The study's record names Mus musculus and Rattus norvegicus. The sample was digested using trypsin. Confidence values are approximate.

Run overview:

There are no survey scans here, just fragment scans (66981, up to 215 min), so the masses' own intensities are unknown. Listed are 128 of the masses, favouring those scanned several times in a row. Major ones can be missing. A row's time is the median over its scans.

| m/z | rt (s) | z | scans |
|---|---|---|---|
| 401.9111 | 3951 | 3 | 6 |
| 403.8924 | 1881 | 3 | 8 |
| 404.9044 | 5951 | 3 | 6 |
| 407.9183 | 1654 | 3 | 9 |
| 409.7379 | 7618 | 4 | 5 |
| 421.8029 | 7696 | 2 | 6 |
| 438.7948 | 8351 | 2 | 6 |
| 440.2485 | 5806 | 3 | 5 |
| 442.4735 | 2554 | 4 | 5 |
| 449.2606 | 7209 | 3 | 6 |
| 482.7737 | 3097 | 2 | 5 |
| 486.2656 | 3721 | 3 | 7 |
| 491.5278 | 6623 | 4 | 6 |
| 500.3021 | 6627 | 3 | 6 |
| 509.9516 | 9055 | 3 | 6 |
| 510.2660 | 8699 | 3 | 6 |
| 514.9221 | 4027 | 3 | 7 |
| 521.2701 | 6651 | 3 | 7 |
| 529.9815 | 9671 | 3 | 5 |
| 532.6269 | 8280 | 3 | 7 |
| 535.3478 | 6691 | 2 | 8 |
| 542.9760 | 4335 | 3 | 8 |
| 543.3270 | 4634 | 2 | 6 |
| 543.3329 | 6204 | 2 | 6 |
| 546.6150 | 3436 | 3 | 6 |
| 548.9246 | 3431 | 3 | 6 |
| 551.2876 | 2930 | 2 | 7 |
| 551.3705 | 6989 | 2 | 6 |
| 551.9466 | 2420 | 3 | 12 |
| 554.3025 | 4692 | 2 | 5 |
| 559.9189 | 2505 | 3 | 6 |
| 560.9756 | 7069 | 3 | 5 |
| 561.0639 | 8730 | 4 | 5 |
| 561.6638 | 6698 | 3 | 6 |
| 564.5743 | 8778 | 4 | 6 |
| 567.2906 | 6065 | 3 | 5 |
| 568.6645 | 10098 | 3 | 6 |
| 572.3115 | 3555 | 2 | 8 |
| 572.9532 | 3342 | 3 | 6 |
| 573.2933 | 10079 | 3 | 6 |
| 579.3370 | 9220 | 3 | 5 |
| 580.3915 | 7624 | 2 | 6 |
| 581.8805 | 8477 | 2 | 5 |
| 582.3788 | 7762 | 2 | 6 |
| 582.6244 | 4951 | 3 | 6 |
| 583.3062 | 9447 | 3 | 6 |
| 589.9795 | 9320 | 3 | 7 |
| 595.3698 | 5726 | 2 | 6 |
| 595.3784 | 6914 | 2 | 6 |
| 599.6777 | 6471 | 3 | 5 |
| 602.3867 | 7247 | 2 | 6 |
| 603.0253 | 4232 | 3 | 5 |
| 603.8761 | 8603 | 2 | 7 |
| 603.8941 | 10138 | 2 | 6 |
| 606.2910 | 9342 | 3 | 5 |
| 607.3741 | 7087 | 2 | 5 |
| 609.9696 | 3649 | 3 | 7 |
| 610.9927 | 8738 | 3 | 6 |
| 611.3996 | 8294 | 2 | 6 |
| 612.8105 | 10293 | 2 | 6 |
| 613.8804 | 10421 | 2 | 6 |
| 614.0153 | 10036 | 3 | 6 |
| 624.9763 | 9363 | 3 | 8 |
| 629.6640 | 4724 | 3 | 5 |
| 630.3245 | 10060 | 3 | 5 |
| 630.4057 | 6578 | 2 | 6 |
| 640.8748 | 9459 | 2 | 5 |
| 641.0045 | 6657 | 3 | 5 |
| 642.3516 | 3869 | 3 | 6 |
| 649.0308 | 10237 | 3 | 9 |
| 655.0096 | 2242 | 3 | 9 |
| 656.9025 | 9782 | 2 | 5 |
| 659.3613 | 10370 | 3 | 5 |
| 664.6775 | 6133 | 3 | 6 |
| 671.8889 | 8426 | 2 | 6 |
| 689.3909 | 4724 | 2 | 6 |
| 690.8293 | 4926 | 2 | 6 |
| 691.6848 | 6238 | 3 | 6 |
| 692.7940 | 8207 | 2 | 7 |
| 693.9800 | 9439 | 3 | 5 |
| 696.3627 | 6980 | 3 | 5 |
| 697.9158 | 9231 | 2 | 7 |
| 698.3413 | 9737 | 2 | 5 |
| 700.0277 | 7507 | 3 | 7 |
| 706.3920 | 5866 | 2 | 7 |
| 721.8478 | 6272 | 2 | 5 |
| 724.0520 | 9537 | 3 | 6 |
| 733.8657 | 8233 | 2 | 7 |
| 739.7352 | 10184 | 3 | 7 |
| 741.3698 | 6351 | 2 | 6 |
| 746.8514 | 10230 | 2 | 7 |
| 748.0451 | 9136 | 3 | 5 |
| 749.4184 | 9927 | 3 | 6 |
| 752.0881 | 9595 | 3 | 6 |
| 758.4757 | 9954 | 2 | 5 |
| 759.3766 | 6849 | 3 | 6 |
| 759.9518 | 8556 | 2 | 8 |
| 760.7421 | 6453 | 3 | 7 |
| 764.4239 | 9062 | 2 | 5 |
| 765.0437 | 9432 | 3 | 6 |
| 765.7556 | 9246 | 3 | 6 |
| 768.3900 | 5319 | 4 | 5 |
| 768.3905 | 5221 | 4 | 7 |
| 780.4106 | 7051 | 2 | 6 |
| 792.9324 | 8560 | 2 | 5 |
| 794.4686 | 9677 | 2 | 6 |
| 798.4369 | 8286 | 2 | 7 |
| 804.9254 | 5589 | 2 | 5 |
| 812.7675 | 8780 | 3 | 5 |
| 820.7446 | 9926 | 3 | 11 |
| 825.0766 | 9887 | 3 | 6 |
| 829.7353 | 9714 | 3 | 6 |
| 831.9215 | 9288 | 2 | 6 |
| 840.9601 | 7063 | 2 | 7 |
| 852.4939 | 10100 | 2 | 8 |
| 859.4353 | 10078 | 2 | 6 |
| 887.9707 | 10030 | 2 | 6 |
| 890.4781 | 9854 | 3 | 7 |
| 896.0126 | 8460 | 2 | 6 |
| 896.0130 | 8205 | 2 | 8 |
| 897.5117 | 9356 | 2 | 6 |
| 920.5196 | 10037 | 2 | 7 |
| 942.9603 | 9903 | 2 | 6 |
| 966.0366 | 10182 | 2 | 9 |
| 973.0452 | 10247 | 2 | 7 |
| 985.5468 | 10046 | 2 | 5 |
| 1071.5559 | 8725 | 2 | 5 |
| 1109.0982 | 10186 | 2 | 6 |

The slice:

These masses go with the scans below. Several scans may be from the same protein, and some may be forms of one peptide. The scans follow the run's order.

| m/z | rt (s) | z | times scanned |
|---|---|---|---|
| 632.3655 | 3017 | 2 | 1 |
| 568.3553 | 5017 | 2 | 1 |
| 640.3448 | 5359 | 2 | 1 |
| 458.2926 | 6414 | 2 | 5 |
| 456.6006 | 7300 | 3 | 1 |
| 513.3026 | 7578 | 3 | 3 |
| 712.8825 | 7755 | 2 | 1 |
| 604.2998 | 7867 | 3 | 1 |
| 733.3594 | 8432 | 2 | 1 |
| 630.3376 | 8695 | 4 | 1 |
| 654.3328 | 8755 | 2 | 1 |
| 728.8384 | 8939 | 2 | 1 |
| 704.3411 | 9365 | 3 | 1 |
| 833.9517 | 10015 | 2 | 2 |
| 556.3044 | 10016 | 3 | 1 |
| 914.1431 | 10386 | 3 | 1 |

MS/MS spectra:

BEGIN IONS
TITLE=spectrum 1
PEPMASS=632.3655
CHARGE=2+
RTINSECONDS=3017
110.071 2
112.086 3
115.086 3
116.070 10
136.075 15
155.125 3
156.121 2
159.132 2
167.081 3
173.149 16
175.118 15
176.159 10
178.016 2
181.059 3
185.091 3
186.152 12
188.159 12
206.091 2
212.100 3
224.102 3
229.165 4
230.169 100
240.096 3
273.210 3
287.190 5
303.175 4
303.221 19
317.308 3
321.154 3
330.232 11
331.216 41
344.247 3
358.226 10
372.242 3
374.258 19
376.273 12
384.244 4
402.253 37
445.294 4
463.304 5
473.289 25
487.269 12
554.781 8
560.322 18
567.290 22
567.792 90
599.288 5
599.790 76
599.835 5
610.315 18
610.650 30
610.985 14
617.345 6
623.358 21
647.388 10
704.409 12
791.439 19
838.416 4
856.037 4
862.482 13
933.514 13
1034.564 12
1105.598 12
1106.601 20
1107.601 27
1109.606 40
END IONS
Top candidate: [TMT6plex]-TAASGPSSK[TMT6plex]
Confidence: 0.99
What each peak is: 230.169 [whole tag], 303.221 [a1], 331.216 [b1], 374.258 [a2], 376.273 [y1], 384.244 [b2-H2O], 402.253 [b2], 445.294 [a3], 463.304 [y2], 473.289 [b3], 560.322 [b4], 617.345 [b5], 623.358 [p-H2O++], 647.388 [y4], 704.409 [y5], 791.439 [y6], 862.482 [y7], 933.514 [y8]

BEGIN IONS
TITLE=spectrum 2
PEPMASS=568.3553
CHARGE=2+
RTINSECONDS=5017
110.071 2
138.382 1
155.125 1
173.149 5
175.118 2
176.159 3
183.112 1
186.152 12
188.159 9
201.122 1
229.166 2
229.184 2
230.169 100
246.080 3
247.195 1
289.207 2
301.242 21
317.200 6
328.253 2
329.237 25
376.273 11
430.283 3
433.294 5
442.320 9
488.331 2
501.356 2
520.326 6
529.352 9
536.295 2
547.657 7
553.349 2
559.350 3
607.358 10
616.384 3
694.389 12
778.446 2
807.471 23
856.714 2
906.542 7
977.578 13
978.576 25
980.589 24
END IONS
Top candidate: [TMT6plex]-VLSSSGK[TMT6plex]
Confidence: 0.99
What each peak is: 230.169 [whole tag], 301.242 [a1], 329.237 [b1], 376.273 [y1], 433.294 [y2], 442.320 [b2], 501.356 [a3], 520.326 [y3], 529.352 [b3], 559.350 [p-H2O++], 607.358 [y4], 616.384 [b4], 694.389 [y5], 807.471 [y6]

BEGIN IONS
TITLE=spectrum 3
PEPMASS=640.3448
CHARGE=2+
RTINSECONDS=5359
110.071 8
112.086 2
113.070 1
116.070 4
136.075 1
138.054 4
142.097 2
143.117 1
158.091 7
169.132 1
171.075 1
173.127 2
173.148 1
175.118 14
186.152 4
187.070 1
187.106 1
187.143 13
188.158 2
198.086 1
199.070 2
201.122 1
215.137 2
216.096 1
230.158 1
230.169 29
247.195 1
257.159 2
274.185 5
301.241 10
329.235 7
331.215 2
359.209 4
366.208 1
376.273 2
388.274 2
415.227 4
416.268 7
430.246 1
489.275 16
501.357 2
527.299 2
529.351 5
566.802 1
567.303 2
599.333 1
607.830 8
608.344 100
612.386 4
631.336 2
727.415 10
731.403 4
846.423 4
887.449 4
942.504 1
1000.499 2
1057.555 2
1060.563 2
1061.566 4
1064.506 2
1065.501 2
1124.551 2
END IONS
Top candidate: [TMT6plex]-VSLM[Oxidation]DQSVR
Confidence: 0.99
What each peak is: 112.086 [Imm-R-NH3], 158.091 [y1-NH3], 175.118 [y1], 230.169 [whole tag], 257.159 [y2-NH3], 274.185 [y2], 301.241 [a1], 329.235 [b1], 388.274 [a2], 416.268 [b2], 489.275 [y4], 501.357 [a3], 529.351 [b3], 608.344 [p-CH4SO++], 612.386 [b4-CH4SO], 631.336 [p-H2O++], 727.415 [b5-CH4SO], 887.449 [y8-CH4SO], 942.504 [b7-CH4SO]

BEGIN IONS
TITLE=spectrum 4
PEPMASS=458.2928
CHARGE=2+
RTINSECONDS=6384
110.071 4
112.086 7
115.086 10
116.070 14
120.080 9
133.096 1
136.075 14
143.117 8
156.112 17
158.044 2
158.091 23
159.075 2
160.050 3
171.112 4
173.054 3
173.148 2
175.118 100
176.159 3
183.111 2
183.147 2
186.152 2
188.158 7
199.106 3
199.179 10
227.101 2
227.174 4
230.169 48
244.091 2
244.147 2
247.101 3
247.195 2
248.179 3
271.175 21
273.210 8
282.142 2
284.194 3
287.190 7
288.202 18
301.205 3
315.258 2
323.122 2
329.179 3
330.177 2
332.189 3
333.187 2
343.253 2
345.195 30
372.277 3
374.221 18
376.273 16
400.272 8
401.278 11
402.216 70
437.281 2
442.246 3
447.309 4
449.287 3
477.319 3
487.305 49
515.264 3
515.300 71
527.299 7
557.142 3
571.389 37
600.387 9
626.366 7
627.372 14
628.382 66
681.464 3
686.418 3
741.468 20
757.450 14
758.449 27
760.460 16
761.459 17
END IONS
Top candidate: not identified

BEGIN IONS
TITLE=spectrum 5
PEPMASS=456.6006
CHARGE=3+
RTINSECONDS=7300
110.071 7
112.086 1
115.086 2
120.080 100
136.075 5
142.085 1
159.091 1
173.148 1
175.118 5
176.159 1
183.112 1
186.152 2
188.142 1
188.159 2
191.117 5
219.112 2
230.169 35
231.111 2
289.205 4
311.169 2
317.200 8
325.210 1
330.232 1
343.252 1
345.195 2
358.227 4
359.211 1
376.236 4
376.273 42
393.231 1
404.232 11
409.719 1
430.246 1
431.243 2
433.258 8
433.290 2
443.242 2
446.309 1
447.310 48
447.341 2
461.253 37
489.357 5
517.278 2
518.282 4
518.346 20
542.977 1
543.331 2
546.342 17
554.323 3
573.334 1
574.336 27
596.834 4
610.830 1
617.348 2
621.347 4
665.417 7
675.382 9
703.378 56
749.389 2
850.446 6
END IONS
Top candidate: [TMT6plex]-SSGLEFAAK[TMT6plex]
Confidence: 0.99
What each peak is: 120.080 [Imm-F], 191.117 [int. FA-CO], 219.112 [int. FA], 230.169 [whole tag], 289.205 [a1], 317.200 [b1], 376.236 [a2], 376.273 [y1], 404.232 [b2], 433.258 [a3], 443.242 [b3-H2O], 447.310 [y2], 461.253 [b3], 518.346 [y3], 546.342 [a4], 574.336 [b4], 665.417 [y4], 675.382 [a5], 703.378 [b5], 850.446 [b6]

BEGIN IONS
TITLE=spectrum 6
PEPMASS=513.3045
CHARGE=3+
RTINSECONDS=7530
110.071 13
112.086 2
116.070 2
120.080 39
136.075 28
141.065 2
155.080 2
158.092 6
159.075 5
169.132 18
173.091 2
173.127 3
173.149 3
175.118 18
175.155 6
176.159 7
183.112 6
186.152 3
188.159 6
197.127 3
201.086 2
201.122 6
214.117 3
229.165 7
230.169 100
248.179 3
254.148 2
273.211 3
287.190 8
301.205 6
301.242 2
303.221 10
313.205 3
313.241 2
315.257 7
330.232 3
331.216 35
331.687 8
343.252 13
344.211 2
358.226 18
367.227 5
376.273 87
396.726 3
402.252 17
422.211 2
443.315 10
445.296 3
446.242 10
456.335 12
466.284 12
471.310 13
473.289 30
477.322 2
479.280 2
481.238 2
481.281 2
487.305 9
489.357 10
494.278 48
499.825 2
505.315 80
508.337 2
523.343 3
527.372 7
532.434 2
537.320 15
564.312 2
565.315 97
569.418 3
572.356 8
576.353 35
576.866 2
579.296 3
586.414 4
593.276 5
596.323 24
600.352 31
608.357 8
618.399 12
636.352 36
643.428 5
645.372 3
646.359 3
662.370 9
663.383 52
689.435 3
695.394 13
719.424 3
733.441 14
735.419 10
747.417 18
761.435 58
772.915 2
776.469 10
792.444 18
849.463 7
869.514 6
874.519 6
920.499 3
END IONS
Top candidate: [TMT6plex]-TAAYVNAIEK[TMT6plex]
Confidence: 0.99
What each peak is: 136.075 [Imm-Y], 230.169 [whole tag], 303.221 [a1], 331.216 [b1], 376.273 [y1], 402.252 [b2], 445.296 [a3], 473.289 [b3], 487.305 [y2-H2O], 505.315 [y2], 608.357 [a4], 618.399 [y3], 636.352 [b4], 689.435 [y4], 735.419 [b5], 849.463 [b6], 920.499 [b7]

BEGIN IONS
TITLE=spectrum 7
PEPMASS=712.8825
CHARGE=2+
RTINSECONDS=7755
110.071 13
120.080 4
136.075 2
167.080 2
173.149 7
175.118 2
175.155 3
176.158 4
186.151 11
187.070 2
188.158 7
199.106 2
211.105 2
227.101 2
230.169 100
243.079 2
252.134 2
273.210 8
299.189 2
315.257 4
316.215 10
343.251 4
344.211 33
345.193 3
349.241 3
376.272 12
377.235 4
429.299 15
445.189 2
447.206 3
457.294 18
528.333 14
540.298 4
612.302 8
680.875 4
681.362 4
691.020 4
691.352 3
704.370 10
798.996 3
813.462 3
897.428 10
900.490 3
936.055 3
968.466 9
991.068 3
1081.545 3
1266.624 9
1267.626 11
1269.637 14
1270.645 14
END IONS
Top candidate: [TMT6plex]-NLAGEVSC[Methylthio]K[TMT6plex]
Confidence: 0.99
What each peak is: 230.169 [whole tag], 316.215 [a1], 344.211 [b1], 376.272 [y1], 429.299 [a2], 457.294 [b2], 528.333 [b3], 612.302 [y3], 704.370 [p-NH3++], 813.462 [b6], 897.428 [y6], 900.490 [b7], 968.466 [y7], 1081.545 [y8]

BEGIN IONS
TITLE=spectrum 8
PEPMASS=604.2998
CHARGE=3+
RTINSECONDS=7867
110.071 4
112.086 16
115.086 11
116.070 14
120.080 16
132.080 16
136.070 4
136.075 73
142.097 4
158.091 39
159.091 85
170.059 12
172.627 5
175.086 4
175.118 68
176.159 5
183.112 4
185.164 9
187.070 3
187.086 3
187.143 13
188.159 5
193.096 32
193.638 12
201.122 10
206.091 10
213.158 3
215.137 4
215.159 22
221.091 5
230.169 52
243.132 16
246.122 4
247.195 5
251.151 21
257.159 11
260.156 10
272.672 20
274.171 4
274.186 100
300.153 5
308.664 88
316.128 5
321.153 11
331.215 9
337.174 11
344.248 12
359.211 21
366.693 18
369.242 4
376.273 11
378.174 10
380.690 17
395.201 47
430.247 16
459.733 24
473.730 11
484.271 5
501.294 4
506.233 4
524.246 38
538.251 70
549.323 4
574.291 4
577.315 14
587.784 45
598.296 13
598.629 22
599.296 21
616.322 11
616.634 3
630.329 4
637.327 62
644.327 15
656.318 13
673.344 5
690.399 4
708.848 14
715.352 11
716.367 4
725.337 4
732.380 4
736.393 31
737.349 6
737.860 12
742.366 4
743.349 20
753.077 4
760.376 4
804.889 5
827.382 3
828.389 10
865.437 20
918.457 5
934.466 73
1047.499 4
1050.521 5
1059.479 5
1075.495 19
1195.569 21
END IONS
Top candidate: [TMT6plex]-RDDGSWEVIEGYR
Confidence: 0.99
What each peak is: 112.086 [Imm-R-NH3], 136.075 [Imm-Y], 158.091 [y1-NH3], 159.091 [Imm-W], 175.118 [y1], 185.164 [int. VI-CO], 187.070 [int. EG], 193.096 [int. GY-CO], 193.638 [b1++], 213.158 [int. VI], 215.137 [int. IE-CO], 221.091 [int. GY], 230.169 [whole tag], 243.132 [int. IE], 251.151 [b2++], 300.153 [b3-NH3++], 308.664 [b3++], 316.128 [int. WE], 321.153 [y2-NH3], 337.174 [b4++], 378.174 [y3-NH3], 380.690 [b5++], 395.201 [y3], 473.730 [b6++], 484.271 [b2-NH3], 501.294 [b2], 506.233 [y4-H2O], 524.246 [y4], 538.251 [b7++], 587.784 [b8++], 598.629 [p-NH3+++], 599.296 [b3-NH3], 616.322 [b3], 637.327 [y5], 644.327 [b9++], 656.318 [b4-NH3], 673.344 [b4], 708.848 [b10++], 732.380 [a5], 736.393 [y6], 742.366 [b5-H2O], 743.349 [b5-NH3], 760.376 [b5], 865.437 [y7], 1047.499 [a7], 1075.495 [b7], 1195.569 [y10]

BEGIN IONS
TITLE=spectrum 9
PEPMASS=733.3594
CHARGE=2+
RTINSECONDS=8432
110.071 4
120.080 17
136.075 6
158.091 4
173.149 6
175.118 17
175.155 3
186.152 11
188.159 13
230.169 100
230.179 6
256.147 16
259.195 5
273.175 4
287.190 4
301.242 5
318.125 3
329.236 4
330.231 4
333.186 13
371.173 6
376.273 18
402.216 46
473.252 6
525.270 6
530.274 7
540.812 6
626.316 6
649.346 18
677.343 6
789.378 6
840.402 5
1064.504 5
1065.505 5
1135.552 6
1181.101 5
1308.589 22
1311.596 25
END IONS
Top candidate: [TMT6plex]-GDAGFYTC[Methylthio]K[TMT6plex]
Confidence: 0.99
What each peak is: 120.080 [Imm-F], 136.075 [Imm-Y], 230.169 [whole tag], 259.195 [a1], 287.190 [b1], 376.273 [y1], 402.216 [b2], 473.252 [b3], 525.270 [y2], 530.274 [b4], 626.316 [y3], 649.346 [a5], 677.343 [b5], 789.378 [y4], 840.402 [b6], 1064.504 [y7], 1065.505 [y7 13C]

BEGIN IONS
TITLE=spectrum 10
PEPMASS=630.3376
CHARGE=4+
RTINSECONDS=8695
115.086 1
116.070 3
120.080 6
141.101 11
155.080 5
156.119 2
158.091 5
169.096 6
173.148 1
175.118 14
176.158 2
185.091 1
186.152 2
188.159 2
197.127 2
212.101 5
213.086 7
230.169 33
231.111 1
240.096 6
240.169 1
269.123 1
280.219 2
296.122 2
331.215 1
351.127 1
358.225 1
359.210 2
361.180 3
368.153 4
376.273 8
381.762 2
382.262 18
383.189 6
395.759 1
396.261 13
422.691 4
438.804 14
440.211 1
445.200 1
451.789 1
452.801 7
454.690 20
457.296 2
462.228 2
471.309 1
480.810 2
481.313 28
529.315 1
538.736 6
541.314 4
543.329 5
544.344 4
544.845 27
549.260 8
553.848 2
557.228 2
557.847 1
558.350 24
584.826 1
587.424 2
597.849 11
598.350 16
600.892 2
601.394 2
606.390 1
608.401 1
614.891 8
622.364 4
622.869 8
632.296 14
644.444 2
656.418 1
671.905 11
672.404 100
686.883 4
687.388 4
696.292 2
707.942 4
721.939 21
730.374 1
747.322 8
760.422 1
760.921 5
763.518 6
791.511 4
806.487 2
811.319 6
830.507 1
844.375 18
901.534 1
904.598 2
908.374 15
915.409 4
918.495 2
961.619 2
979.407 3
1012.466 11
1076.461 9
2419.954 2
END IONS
Top candidate: [TMT6plex]-K[TMT6plex]GFIGPGIDVPAPDM[Oxidation]STGER
Confidence: 0.99
What each peak is: 120.080 [Imm-F], 141.101 [int. PA-CO], 155.080 [int. GP], 158.091 [y1-NH3], 169.096 [int. PA], 175.118 [y1], 185.091 [int. PD-CO], 197.127 [int. VP], 212.101 [int. GPG], 213.086 [int. PD], 230.169 [whole tag], 361.180 [y3], 383.189 [int. PGID], 396.261 [b3++], 422.691 [y8-CH4SO++], 445.200 [y4-NH3], 452.801 [b4++], 454.690 [y8++], 462.228 [y4], 481.313 [b5++], 538.736 [y10++], 549.260 [y5], 558.350 [b7++], 587.424 [b1], 614.891 [b8++], 632.296 [y6-CH4SO], 644.444 [b2], 672.404 [b9++], 696.292 [y6], 721.939 [b10++], 747.322 [y7-CH4SO], 763.518 [a3], 791.511 [b3], 811.319 [y7], 844.375 [y8-CH4SO], 904.598 [b4], 908.374 [y8], 915.409 [y9-CH4SO], 961.619 [b5], 979.407 [y9], 1012.466 [y10-CH4SO], 1076.461 [y10]

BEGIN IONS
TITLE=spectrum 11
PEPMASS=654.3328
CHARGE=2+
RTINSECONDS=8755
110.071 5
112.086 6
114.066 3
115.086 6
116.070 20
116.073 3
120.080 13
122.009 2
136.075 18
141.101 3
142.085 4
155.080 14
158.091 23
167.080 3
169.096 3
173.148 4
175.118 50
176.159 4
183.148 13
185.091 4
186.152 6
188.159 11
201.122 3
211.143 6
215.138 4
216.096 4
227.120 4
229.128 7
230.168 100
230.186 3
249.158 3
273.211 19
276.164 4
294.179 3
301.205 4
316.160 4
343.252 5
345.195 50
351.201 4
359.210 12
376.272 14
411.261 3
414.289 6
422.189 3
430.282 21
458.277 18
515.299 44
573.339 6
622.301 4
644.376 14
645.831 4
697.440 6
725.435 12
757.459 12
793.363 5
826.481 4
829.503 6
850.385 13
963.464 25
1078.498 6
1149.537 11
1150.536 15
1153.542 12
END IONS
Top candidate: [TMT6plex]-DLGPLTC[Methylthio]SAR
Confidence: 0.99
What each peak is: 112.086 [Imm-R-NH3], 158.091 [y1-NH3], 175.118 [y1], 229.128 [y2-NH3], 230.168 [whole tag], 316.160 [y3-NH3], 345.195 [b1], 430.282 [a2], 458.277 [b2], 515.299 [b3], 697.440 [a5], 725.435 [b5], 793.363 [y7], 826.481 [b6], 850.385 [y8], 963.464 [y9]

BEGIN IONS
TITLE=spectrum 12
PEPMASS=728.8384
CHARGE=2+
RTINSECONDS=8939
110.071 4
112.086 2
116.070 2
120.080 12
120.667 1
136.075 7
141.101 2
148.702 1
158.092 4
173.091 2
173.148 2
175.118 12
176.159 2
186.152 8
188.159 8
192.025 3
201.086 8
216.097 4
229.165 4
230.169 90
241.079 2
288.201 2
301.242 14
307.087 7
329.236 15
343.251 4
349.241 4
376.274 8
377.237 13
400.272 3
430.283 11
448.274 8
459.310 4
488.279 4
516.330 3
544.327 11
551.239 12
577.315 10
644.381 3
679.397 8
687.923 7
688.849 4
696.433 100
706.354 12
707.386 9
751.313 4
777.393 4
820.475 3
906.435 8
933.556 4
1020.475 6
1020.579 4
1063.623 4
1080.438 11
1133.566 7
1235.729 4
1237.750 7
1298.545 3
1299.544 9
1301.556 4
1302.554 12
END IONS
Top candidate: [TMT6plex]-FAEEAEGGLC[Methylthio]R
Confidence: 0.99
What each peak is: 112.086 [Imm-R-NH3], 120.080 [Imm-F], 158.092 [y1-NH3], 175.118 [y1], 230.169 [whole tag], 307.087 [y2-NH3], 349.241 [a1], 377.237 [b1], 448.274 [b2], 551.239 [y5], 577.315 [b3], 706.354 [b4], 751.313 [y7], 777.393 [b5], 906.435 [b6], 1020.475 [b8], 1080.438 [y10], 1133.566 [b9]

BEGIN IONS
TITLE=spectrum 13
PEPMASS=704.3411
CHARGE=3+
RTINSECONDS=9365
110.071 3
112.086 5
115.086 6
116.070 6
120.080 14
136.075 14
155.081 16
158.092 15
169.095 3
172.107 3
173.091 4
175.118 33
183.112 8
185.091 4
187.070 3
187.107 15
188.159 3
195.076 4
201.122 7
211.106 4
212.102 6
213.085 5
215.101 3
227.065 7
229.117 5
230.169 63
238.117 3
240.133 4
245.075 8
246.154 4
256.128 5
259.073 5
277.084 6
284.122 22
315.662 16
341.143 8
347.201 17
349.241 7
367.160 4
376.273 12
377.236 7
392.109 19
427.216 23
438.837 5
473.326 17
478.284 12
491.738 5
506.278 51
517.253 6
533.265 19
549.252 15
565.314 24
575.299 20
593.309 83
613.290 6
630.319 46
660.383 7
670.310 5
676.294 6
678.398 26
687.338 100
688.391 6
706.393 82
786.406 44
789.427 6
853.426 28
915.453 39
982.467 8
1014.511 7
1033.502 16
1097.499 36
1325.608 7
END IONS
Top candidate: [TMT6plex]-FESIM[Oxidation]EDVEVGPGETAR
Confidence: 0.99
What each peak is: 112.086 [Imm-R-NH3], 120.080 [Imm-F], 155.081 [int. GP], 158.092 [y1-NH3], 173.091 [int. TA], 175.118 [y1], 183.112 [int. SI-H2O], 187.070 [int. GE], 187.107 [int. DV-CO], 201.122 [int. SI], 211.106 [int. VE-H2O], 212.102 [int. GPG], 215.101 [int. DV], 227.065 [int. ED-H2O], 229.117 [int. VE], 230.169 [whole tag], 245.075 [int. ED], 246.154 [y2], 259.073 [int. M[Oxidation]E-H2O], 277.084 [int. M[Oxidation]E], 284.122 [int. PGE], 315.662 [y6++], 341.143 [int. GPGE], 347.201 [y3], 349.241 [a1], 377.236 [b1], 392.109 [int. M[Oxidation]ED], 478.284 [a2], 506.278 [b2], 533.265 [y5], 565.314 [a3], 575.299 [b3-H2O], 593.309 [b3], 613.290 [y6-NH3], 630.319 [y6], 670.310 [y7-NH3], 678.398 [a4], 687.338 [y7], 688.391 [b4-H2O], 706.393 [b4], 786.406 [y8], 789.427 [b5-CH4SO], 853.426 [b5], 915.453 [y9], 982.467 [b6], 1014.511 [y10], 1033.502 [b7-CH4SO], 1097.499 [b7], 1325.608 [b9]

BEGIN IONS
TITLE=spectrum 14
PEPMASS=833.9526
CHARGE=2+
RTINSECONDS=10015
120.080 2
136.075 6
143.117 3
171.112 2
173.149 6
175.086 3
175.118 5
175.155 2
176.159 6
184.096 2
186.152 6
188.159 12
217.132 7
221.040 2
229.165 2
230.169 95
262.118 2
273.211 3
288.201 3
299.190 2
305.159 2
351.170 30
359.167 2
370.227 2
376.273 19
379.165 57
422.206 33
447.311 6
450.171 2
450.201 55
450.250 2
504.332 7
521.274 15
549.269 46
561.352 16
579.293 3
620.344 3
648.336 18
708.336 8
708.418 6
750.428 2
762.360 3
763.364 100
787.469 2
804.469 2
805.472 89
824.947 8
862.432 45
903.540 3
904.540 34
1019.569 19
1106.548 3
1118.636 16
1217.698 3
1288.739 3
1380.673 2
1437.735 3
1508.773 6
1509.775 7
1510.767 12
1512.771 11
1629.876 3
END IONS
Top candidate: [TMT6plex]-C[Methylthio]AVVDVPFGGAK[TMT6plex]
Confidence: 0.99
What each peak is: 120.080 [Imm-F], 143.117 [int. AV-CO], 171.112 [int. AV], 230.169 [whole tag], 262.118 [int. FGG], 351.170 [a1], 359.167 [int. PFGG], 376.273 [y1], 379.165 [b1], 422.206 [a2], 447.311 [y2], 450.201 [b2], 504.332 [y3], 521.274 [a3], 549.269 [b3], 561.352 [y4], 620.344 [a4], 648.336 [b4], 708.418 [y5], 763.364 [b5], 805.472 [y6], 824.947 [p-H2O++], 862.432 [b6], 904.540 [y7], 1019.569 [y8], 1106.548 [b8], 1118.636 [y9], 1217.698 [y10], 1288.739 [y11]

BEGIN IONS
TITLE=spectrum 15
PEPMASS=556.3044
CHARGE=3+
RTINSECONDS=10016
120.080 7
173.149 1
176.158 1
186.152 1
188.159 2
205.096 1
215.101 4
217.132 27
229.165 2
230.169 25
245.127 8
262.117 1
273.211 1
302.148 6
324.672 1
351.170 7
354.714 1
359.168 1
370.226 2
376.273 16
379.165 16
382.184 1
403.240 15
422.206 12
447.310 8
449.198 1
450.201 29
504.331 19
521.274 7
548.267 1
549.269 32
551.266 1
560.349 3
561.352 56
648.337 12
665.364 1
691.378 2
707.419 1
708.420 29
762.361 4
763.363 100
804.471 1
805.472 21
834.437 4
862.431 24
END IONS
The same neutral mass as scan 14, in a different charge state and at about the same time. Shared peaks include scan 14's b5, b6, y1, y2, y3, y4, y5 and y6.
Top candidate: [TMT6plex]-C[Methylthio]AVVDVPFGGAK[TMT6plex]
Confidence: 0.99
What each peak is: 120.080 [Imm-F], 205.096 [int. FG], 215.101 [int. VD], 217.132 [int. PF-CO], 230.169 [whole tag], 245.127 [int. PF], 262.117 [int. FGG], 302.148 [int. PFG], 351.170 [a1], 354.714 [y5++], 359.168 [int. PFGG], 376.273 [y1], 379.165 [b1], 403.240 [y6++], 422.206 [a2], 447.310 [y2], 450.201 [b2], 504.331 [y3], 521.274 [a3], 549.269 [b3], 561.352 [y4], 648.337 [b4], 708.420 [y5], 763.363 [b5], 805.472 [y6], 834.437 [a6], 862.431 [b6]

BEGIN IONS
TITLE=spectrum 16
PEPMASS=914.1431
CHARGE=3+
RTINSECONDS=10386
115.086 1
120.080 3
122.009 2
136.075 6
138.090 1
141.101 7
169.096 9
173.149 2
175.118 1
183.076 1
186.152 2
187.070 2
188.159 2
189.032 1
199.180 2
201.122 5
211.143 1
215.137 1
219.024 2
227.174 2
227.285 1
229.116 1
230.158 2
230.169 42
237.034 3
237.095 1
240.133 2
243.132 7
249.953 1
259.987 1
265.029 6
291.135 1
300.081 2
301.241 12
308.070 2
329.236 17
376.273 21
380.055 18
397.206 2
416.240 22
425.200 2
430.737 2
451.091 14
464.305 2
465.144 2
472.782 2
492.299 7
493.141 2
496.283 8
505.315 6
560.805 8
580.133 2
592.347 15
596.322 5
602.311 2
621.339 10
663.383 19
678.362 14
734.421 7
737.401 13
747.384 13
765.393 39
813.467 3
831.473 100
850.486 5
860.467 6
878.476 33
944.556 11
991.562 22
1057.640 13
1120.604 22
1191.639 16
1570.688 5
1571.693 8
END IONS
Top candidate: [TMT6plex]-VYEGSILEADC[Methylthio]DILIPAASEK[TMT6plex]
Confidence: 0.99
What each peak is: 136.075 [Imm-Y], 141.101 [int. PA-CO], 169.096 [int. PA], 187.070 [int. EG], 199.180 [int. IL-CO], 201.122 [int. SI], 211.143 [int. IP], 215.137 [int. LE-CO], 227.174 [int. IL], 229.116 [int. DI], 230.169 [whole tag], 237.034 [int. DC[Methylthio]-CO], 240.133 [int. PAA], 243.132 [int. LE], 265.029 [int. DC[Methylthio]], 301.241 [a1], 329.236 [b1], 376.273 [y1], 380.055 [int. DC[Methylthio]D], 416.240 [y6++], 451.091 [int. ADC[Methylthio]D], 464.305 [a2], 472.782 [y7++], 492.299 [b2], 493.141 [int. DC[Methylthio]DI], 505.315 [y2], 592.347 [y3], 621.339 [b3], 663.383 [y4], 678.362 [b4], 734.421 [y5], 737.401 [a5], 747.384 [b5-H2O], 765.393 [b5], 813.467 [y6-H2O], 831.473 [y6], 850.486 [a6], 860.467 [b6-H2O], 878.476 [b6], 944.556 [y7], 991.562 [b7], 1057.640 [y8], 1120.604 [b8], 1191.639 [b9], 1570.688 [b12], 1571.693 [b12 13C]

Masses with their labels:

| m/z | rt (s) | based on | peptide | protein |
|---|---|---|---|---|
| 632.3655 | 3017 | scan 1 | [TMT6plex]-TAASGPSSK[TMT6plex] | Speg |
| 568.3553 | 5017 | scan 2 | [TMT6plex]-VLSSSGK[TMT6plex] | Speg |
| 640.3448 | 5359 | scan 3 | [TMT6plex]-VSLM[Oxidation]DQSVR | Speg |
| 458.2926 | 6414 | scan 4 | not assigned | - |
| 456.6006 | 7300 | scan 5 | [TMT6plex]-SSGLEFAAK[TMT6plex] | Speg |
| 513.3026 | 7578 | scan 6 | [TMT6plex]-TAAYVNAIEK[TMT6plex] | Glud1 |
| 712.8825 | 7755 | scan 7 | [TMT6plex]-NLAGEVSC[Methylthio]K[TMT6plex] | Speg |
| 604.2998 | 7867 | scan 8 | [TMT6plex]-RDDGSWEVIEGYR | Glud1 |
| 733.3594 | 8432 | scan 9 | [TMT6plex]-GDAGFYTC[Methylthio]K[TMT6plex] | Speg |
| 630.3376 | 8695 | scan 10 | [TMT6plex]-K[TMT6plex]GFIGPGIDVPAPDM[Oxidation]STGER | Glud1 |
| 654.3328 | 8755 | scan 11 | [TMT6plex]-DLGPLTC[Methylthio]SAR | Speg |
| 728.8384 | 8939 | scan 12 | [TMT6plex]-FAEEAEGGLC[Methylthio]R | Speg |
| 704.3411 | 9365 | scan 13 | [TMT6plex]-FESIM[Oxidation]EDVEVGPGETAR | Speg |
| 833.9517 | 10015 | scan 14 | [TMT6plex]-C[Methylthio]AVVDVPFGGAK[TMT6plex] | Glud1 |
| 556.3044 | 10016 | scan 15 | [TMT6plex]-C[Methylthio]AVVDVPFGGAK[TMT6plex] | Glud1 |
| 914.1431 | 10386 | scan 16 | [TMT6plex]-VYEGSILEADC[Methylthio]DILIPAASEK[TMT6plex] | Glud1 |

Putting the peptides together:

- Scans 1, 2, 3, 5, 7, 9, 11, 12 and 13: 9 peptides of Striated muscle-specific serine/threonine-protein kinase (Speg, Q63638, Rattus norvegicus). These scans cover residues 878-886, 921-931, 940-948, 1163-1171, 1364-1370, 1463-1472, 1492-1508, 1566-1574 and 1627-1635 of its 3259 residues.
- Scans 6, 8, 10, 14, 15 and 16: 5 peptides of Glutamate dehydrogenase 1, mitochondrial (Glud1, P10860, Rattus norvegicus). These scans cover residues 124-136, 172-183, 212-231, 366-386 and 536-545 of its 558 residues.